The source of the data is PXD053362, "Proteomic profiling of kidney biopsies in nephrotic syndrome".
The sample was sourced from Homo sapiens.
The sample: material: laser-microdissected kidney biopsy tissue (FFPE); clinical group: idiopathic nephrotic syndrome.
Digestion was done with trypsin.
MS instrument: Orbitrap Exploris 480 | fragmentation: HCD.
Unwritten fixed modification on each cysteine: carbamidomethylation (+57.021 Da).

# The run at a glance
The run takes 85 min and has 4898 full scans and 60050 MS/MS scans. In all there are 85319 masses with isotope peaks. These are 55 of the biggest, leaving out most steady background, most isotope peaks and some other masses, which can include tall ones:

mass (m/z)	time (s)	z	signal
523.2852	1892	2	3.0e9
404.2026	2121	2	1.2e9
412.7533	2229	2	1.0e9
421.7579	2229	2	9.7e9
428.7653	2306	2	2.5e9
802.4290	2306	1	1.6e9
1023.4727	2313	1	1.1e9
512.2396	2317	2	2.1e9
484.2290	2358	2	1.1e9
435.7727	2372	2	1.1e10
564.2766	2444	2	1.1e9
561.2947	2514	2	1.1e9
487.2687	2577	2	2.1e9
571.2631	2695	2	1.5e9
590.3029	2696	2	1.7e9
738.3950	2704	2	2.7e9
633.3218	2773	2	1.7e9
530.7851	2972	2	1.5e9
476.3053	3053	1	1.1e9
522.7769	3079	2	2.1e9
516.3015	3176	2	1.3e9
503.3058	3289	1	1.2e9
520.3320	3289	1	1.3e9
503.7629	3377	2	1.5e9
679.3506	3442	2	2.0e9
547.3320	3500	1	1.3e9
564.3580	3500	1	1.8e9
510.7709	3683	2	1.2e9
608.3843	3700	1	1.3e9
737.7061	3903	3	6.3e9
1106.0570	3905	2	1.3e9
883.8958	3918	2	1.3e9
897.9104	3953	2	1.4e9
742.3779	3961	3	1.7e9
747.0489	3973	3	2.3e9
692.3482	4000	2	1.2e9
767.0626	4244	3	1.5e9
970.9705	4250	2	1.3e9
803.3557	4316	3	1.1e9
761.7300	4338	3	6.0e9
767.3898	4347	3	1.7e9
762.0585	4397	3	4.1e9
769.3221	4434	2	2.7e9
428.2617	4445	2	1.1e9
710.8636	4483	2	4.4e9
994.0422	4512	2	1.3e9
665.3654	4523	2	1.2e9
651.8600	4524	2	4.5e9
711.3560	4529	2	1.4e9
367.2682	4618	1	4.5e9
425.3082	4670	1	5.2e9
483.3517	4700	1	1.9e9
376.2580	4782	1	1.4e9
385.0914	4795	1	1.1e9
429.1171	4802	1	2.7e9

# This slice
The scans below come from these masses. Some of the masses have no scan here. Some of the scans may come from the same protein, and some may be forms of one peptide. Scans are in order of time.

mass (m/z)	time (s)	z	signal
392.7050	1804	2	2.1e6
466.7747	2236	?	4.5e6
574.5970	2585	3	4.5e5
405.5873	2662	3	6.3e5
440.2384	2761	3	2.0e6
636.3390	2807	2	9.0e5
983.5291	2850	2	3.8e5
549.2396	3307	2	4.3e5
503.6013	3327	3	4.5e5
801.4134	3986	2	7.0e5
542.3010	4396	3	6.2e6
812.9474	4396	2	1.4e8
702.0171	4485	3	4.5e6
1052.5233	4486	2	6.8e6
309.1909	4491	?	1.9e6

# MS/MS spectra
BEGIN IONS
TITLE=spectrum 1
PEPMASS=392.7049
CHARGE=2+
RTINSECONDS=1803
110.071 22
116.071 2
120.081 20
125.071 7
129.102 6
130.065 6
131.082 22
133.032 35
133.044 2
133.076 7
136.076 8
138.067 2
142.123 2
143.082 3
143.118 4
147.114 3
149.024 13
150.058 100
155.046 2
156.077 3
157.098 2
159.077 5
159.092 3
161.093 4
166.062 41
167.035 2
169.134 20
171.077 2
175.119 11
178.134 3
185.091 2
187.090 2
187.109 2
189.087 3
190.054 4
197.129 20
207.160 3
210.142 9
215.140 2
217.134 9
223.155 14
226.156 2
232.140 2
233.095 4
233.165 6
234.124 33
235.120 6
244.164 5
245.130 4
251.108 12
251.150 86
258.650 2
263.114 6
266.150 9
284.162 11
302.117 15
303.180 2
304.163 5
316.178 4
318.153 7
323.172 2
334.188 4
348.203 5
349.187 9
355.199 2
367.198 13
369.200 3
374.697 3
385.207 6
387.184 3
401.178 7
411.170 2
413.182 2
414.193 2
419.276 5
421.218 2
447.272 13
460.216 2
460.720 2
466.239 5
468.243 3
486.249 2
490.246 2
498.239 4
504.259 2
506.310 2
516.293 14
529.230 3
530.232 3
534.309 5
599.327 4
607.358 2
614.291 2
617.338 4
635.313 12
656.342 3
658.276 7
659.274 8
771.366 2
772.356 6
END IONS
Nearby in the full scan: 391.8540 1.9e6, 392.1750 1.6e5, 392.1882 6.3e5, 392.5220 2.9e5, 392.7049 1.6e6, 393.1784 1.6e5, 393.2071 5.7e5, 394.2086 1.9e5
What each peak is:
- 110.071: Imm-H
- 150.058: y1
- 223.155: a2
- 233.095: y2-H2O
- 251.108: y2
- 251.150: b2
- 258.650: b5-H2O^2+
- 266.150: internal PVS-H2O
- 284.162: internal PVS
- 334.188: internal HPV
- 348.203: b3
- 385.207: internal PVST
- 419.276: a4
- 421.218: internal HPVS
- 447.272: b4
- 506.310: a5
- 516.293: b5-H2O
- 534.309: b5
- 617.338: b6-H2O
Best match: IHPVSTM (95%)
Protein: L-lactate dehydrogenase B chain (LDHB, P07195)

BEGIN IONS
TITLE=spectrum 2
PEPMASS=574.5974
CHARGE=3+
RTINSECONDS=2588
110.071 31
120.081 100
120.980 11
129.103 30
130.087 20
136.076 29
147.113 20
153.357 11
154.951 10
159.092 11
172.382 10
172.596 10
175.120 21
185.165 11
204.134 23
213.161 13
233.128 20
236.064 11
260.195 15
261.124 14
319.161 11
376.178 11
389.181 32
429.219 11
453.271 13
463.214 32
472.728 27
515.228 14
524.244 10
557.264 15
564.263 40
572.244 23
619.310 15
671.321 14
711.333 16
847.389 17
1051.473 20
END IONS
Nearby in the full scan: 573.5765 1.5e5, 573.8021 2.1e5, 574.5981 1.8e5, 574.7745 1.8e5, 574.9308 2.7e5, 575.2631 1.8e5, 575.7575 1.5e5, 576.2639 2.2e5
What each peak is:
- 110.071: Imm-H
- 120.081: Imm-F
- 129.103: a2
- 130.087: y1-NH3
- 147.113: y1
- 204.134: y2
- 319.161: y3
- 376.178: y4
- 463.214: y5
- 515.228: internal TEHF
- 524.244: b5
- 564.263: y6
- 671.321: b6
- 711.333: y7
- 1051.473: y10
Best match: VGTEHFPNEFTSGDGK (99%)
Protein: Beta-ureidopropionase (UPB1, Q9UBR1)

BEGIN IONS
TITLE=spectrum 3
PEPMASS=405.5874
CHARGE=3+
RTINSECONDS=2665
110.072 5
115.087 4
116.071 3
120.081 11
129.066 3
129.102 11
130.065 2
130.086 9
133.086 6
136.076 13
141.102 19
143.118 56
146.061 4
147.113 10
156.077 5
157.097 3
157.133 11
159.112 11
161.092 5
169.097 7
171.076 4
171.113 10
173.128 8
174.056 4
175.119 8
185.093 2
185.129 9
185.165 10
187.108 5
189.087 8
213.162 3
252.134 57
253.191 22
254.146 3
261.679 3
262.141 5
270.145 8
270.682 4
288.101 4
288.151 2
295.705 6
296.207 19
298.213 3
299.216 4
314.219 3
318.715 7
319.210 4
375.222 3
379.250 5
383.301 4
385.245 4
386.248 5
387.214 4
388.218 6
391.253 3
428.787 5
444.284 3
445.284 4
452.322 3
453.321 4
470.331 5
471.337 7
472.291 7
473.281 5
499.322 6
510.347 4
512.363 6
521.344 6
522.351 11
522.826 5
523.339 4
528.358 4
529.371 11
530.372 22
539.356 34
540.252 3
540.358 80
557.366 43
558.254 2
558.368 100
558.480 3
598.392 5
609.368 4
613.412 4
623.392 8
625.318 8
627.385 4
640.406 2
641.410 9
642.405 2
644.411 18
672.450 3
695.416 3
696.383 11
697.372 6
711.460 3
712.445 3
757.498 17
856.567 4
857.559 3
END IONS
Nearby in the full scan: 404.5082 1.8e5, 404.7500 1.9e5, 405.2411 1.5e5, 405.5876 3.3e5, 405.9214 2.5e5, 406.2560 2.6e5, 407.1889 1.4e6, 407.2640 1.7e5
What each peak is:
- 129.102: y1-H2O
- 130.086: y1-NH3
- 143.118: a2
- 147.113: y1
- 171.113: b2
- 254.146: b3-H2O
- 379.250: y6^2+
- 428.787: y7^2+
- 472.291: y8^2+
- 522.826: y9^2+
- 530.372: y4
- 627.385: y5-NH3
- 644.411: y5
- 757.498: y6
- 856.567: y7
Best match: GLTSVINQK[+14.0157]LK (85%)
Protein: L-lactate dehydrogenase B chain (LDHB, P07195)

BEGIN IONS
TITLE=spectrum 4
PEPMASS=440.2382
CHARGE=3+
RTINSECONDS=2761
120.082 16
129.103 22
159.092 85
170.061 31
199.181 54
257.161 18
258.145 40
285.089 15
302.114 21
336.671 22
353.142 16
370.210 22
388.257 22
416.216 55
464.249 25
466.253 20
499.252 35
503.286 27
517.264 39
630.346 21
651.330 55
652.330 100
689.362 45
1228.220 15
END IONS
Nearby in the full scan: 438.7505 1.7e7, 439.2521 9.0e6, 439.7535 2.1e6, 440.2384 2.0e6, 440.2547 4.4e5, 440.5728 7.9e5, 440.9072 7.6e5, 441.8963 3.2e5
What each peak is: none
Best match: unknown

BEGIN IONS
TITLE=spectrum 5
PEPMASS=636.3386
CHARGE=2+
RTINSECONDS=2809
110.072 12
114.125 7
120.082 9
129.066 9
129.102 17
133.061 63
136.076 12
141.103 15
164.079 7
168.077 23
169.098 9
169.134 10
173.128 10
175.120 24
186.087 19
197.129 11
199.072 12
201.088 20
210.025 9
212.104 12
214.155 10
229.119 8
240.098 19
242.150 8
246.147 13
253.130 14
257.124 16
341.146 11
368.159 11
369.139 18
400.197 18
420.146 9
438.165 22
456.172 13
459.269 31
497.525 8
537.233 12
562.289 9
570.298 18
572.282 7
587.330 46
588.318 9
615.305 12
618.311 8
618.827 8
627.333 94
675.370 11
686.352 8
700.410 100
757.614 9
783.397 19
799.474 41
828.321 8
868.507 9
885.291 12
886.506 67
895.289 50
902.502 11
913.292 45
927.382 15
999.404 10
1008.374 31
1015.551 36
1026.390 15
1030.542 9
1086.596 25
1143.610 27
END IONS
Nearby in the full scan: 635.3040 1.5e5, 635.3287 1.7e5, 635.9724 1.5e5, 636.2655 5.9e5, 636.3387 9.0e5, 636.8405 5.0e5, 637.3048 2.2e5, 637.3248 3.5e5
What each peak is:
- 129.066: internal GA
- 168.077: b2-H2O
- 175.120: y1
- 186.087: b2
- 201.088: internal AE
- 214.155: internal LQ-CO
- 240.098: b3-NH3
- 242.150: internal LQ
- 257.124: b3
- 368.159: b4-H2O
- 369.139: b4-NH3
- 456.172: b5-NH3
- 459.269: y4
- 570.298: y5-NH3
- 587.330: y5
- 627.333: p-H2O^2+
- 700.410: y6
- 799.474: y7
- 868.507: y8-H2O
- 886.506: y8
- 1015.551: y9
- 1086.596: y10
- 1143.610: y11
Best match: QGAESVLQNGLR (99%)
Protein: Sodium-coupled monocarboxylate transporter 2 (SLC5A12, Q1EHB4)

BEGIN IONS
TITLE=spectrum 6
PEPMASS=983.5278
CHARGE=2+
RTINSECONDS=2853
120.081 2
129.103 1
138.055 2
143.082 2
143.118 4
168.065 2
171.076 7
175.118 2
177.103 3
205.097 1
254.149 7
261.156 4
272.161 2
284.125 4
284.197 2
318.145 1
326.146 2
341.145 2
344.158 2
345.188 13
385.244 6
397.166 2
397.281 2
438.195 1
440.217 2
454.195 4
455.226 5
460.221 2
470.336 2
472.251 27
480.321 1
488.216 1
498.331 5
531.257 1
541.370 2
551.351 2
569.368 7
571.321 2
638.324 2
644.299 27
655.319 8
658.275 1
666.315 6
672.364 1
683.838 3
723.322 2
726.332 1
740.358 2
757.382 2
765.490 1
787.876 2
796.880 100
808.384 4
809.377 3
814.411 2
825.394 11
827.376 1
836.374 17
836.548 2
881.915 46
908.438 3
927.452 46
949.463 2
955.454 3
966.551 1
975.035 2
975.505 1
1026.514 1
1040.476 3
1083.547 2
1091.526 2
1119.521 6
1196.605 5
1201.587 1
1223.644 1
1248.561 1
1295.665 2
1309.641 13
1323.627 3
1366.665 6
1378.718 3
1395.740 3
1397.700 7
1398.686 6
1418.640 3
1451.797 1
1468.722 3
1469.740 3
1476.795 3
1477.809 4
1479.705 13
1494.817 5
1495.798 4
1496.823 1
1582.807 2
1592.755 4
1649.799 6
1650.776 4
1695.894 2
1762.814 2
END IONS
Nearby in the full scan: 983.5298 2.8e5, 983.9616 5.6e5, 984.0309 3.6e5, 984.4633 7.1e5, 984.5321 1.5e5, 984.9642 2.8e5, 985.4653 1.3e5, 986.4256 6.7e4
What each peak is:
- 129.103: y1-H2O
- 254.149: b2-H2O
- 261.156: y2
- 272.161: b2
- 385.244: b3
- 455.226: y4-NH3
- 470.336: a4
- 472.251: y4
- 480.321: b4-H2O
- 498.331: b4
- 541.370: a5
- 551.351: b5-H2O
- 569.368: b5
- 571.321: y5
- 672.364: y6
- 765.490: b7
- 1201.587: y11
- 1223.644: b11
- 1378.718: b13-NH3
- 1395.740: b13
- 1397.700: y13
- 1468.722: y14
- 1476.795: b14-H2O
- 1477.809: b14-H2O iso1
- 1494.817: b14
Best match: EK[+14.0157]LIAPVAEEEATVPNNK (55%); E[+14.0157]KLIAPVAEEEATVPNNK (30%)
The fragments leave the site open.
Protein: L-lactate dehydrogenase B chain (LDHB, P07195)

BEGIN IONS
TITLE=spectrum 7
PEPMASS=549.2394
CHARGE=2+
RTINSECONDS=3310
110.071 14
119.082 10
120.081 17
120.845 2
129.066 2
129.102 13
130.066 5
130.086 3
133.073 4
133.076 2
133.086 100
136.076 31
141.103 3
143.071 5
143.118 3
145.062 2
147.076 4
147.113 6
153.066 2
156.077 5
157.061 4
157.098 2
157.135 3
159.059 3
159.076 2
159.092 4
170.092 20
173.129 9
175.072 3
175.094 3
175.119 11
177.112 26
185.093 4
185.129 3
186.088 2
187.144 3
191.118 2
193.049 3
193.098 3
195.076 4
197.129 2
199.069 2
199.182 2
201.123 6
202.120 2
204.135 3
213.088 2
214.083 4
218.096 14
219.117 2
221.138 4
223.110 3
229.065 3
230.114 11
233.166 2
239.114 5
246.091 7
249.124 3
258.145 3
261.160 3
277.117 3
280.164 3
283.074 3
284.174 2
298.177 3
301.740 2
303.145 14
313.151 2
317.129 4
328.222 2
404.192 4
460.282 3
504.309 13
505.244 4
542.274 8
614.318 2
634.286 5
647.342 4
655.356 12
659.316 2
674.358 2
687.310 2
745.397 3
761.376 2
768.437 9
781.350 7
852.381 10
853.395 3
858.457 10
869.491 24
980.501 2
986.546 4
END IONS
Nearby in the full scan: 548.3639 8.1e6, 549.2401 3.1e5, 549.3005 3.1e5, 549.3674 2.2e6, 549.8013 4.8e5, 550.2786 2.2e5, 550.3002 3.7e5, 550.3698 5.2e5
What each peak is:
- 110.071: Imm-H
- 120.081: Imm-F
- 218.096: a2
- 229.065: b2-NH3
- 246.091: b2
- 303.145: y2
- 317.129: b3
- 404.192: y3
- 505.244: y4
- 634.286: y5
- 781.350: y6
- 852.381: y7
Best match: NMAFETTHF (90%)
Protein: Sodium-coupled monocarboxylate transporter 2 (SLC5A12, Q1EHB4)

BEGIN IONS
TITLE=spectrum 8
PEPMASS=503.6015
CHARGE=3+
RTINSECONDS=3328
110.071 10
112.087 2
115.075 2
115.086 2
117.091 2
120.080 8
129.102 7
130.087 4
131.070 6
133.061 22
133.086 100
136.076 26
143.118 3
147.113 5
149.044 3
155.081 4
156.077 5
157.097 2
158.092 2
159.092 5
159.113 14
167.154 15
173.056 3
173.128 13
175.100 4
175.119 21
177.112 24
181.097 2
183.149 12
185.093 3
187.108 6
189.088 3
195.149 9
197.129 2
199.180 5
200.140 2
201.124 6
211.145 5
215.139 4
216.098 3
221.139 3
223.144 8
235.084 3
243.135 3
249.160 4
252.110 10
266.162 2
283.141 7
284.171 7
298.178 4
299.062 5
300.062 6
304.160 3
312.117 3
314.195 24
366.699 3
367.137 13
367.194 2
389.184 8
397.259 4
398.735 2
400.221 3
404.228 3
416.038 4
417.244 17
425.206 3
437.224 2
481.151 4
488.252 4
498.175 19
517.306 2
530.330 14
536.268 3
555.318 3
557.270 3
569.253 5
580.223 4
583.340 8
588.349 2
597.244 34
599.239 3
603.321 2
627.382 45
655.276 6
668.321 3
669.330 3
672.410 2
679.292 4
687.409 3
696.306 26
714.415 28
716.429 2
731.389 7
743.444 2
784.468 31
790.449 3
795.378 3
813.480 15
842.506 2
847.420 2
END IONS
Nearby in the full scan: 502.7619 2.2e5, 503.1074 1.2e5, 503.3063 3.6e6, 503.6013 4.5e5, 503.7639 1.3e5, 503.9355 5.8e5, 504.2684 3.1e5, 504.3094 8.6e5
What each peak is:
- 110.071: Imm-H
- 112.087: Imm-R-NH3
- 158.092: y1-NH3
- 175.119: y1
- 235.084: b2-NH3
- 252.110: b2
- 298.178: internal SPI
- 304.160: y2
- 314.195: y5^2+
- 367.137: b3
- 389.184: b7-H2O^2+
- 398.735: y7-NH3^2+
- 400.221: y3-NH3
- 417.244: y3
- 481.151: b4-NH3
- 498.175: b4
- 530.330: y4
- 569.253: a5
- 580.223: b5-NH3
- 597.244: b5
- 603.321: b11^2+
- 627.382: y5
- 668.321: a6
- 679.292: b6-NH3
- 696.306: b6
- 714.415: y6
- 795.378: b7
- 813.480: y7
Best match: NHDMVVVSPILER (99%)
Protein: Beta-ureidopropionase (UPB1, Q9UBR1)

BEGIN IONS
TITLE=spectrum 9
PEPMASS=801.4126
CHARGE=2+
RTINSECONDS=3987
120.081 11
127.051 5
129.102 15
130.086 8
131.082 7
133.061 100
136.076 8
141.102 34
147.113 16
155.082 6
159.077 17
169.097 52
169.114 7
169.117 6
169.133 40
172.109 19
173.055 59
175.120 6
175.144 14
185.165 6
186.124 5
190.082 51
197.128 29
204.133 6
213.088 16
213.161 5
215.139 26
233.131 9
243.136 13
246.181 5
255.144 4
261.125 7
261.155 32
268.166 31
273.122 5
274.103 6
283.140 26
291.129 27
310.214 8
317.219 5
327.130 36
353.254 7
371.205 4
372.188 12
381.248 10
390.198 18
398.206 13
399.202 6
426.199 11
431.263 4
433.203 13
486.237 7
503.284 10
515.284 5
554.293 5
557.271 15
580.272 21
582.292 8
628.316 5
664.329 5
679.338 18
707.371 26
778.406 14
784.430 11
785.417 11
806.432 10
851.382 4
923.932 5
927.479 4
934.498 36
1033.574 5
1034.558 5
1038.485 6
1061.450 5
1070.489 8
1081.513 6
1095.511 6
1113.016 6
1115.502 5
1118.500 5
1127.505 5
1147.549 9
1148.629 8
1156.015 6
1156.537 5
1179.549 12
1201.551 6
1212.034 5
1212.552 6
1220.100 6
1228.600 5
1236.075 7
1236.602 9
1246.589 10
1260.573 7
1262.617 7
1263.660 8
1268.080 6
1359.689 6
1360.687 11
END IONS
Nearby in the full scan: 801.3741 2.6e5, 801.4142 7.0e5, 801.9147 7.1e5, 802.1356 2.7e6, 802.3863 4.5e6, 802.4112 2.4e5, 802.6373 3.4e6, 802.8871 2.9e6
What each peak is:
- 120.081: Imm-F
- 129.102: y1-H2O
- 130.086: y1-NH3
- 147.113: y1
- 215.139: a2
- 243.136: b2
- 433.203: y4
- 580.272: y5
- 679.338: y6
- 778.406: y7
- 934.498: y9
- 1033.574: y10
- 1359.689: y13
Best match: LEPDNVGVVVFGNDK (90%)
Protein: ATP synthase F(1) complex subunit alpha, mitochondrial (ATP5F1A, P25705)

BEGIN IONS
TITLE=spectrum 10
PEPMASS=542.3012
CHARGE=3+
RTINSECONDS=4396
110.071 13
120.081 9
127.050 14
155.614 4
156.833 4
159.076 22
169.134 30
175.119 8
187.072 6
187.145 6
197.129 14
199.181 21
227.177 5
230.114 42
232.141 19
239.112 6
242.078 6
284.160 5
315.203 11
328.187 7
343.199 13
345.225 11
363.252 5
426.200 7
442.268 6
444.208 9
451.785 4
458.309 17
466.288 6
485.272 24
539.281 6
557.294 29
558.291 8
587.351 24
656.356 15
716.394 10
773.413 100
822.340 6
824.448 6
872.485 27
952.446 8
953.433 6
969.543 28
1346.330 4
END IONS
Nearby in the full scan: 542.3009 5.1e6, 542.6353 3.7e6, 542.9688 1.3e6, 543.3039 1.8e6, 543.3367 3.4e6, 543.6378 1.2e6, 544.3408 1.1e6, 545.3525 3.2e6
What each peak is:
- 159.076: b2
- 169.134: internal VP-CO
- 175.119: y1
- 187.072: internal GE
- 197.129: internal VP
- 199.181: internal LL-CO
- 227.177: internal LL
- 230.114: b3
- 232.141: y2
- 315.203: a4
- 328.187: internal IVD
- 343.199: b4
- 345.225: y3
- 442.268: b5
- 458.309: y4
- 485.272: y9^2+
- 539.281: b6-H2O
- 557.294: b6
- 587.351: y5
- 656.356: b7
- 716.394: y6
- 773.413: y7
- 872.485: y8
- 969.543: y9
Best match: TGAIVDVPVGEELLGR (99%)
Protein: ATP synthase F(1) complex subunit alpha, mitochondrial (ATP5F1A, P25705)

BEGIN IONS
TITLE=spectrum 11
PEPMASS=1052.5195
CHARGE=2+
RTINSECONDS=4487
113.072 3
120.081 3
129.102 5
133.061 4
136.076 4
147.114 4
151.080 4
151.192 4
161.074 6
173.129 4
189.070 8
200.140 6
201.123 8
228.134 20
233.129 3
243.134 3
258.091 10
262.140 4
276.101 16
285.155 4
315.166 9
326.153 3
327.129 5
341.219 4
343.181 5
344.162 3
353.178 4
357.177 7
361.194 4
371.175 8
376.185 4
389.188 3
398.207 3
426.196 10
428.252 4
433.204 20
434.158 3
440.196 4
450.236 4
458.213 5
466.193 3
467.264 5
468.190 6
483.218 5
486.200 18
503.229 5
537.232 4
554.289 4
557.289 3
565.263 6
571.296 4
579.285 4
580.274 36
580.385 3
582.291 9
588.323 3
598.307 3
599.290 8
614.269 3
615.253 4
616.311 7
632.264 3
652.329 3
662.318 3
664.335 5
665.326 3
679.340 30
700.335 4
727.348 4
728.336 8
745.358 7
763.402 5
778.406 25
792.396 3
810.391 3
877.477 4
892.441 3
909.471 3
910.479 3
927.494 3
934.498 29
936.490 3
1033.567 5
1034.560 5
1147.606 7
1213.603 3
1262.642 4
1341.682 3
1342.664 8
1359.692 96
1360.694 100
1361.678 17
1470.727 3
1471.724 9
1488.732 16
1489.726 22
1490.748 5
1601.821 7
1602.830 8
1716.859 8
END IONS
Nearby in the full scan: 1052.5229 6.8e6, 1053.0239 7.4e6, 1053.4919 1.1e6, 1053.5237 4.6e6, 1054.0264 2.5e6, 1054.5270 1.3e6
Compared with scan 9, the neutral mass is about 502.21 Da heavier. Shared peaks include scan 9's y1, y4, y5, y6, y7, y9, y10 and y13. Shifted by that mass: that scan's b2 to 745.358 (b7 here).
What each peak is:
- 120.081: Imm-F
- 129.102: y1-H2O
- 147.114: y1
- 161.074: a2
- 173.129: internal SL-CO
- 189.070: b2
- 200.140: internal LN-CO
- 201.123: internal SL
- 228.134: internal LN
- 243.134: internal LE
- 258.091: b3-H2O
- 262.140: y2
- 276.101: b3
- 315.166: internal SLN
- 327.129: internal PDN
- 341.219: internal LNL
- 357.177: internal NLE
- 361.194: a4
- 371.175: b4-H2O
- 376.185: y3
- 389.188: b4
- 426.196: internal PDNV
- 428.252: internal SLNL
- 433.204: y4
- 483.218: internal PDNVG
- 486.200: b5-NH3
- 503.229: b5
- 580.274: y5
- 582.291: internal PDNVGV
- 598.307: b6-H2O
- 599.290: b6-NH3
- 616.311: b6
- 662.318: y6-NH3
- 679.340: y6
- 727.348: b7-H2O
- 728.336: b7-NH3
- 745.358: b7
- 778.406: y7
- 792.396: y15-H2O^2+
- 877.477: y8
- 934.498: y9
- 1033.567: y10
- 1147.606: y11
- 1262.642: y12
- 1341.682: y13-H2O
- 1342.664: y13-NH3
- 1359.692: y13
- 1360.694: y13 iso1
- 1470.727: y14-H2O
- 1471.724: y14-NH3
- 1488.732: y14
- 1489.726: y14 iso1
- 1601.821: y15
- 1602.830: y15 iso1
Best match: GMSLNLEPDNVGVVVFGNDK (99%)
Protein: ATP synthase F(1) complex subunit alpha, mitochondrial (ATP5F1A, P25705)

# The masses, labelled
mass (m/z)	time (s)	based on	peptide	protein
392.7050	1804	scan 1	IHPVSTM	LDHB
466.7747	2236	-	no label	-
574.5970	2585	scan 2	VGTEHFPNEFTSGDGK	UPB1
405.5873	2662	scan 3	GLTSVINQK[+14.0157]LK	LDHB
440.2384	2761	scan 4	no label	-
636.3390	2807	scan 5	QGAESVLQNGLR	SLC5A12
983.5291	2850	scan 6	EK[+14.0157]LIAPVAEEEATVPNNK (site uncertain)	LDHB
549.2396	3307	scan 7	NMAFETTHF	SLC5A12
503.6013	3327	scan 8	NHDMVVVSPILER	UPB1
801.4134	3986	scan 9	LEPDNVGVVVFGNDK	ATP5F1A
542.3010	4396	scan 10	TGAIVDVPVGEELLGR	ATP5F1A
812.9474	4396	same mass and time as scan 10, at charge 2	TGAIVDVPVGEELLGR	ATP5F1A
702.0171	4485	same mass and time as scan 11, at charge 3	GMSLNLEPDNVGVVVFGNDK	ATP5F1A
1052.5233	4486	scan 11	GMSLNLEPDNVGVVVFGNDK	ATP5F1A
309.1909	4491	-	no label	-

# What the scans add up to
- Scans 1, 3 and 6: 3 peptides of L-lactate dehydrogenase B chain (LDHB, P07195). These scans cover residues 6-23, 271-277 and 300-310 of its 334 residues.
- Scans 2 and 8: 2 peptides of Beta-ureidopropionase (UPB1, Q9UBR1). These scans cover residues 157-169 and 289-304 of its 384 residues.
- Scans 5 and 7: 2 peptides of Sodium-coupled monocarboxylate transporter 2 (SLC5A12, Q1EHB4). These scans cover residues 580-591 and 610-618 of its 618 residues.
- Scans 9, 10 and 11: 3 peptides of ATP synthase F(1) complex subunit alpha, mitochondrial (ATP5F1A, P25705). These scans cover residues 104-123 and 134-149 of its 553 residues.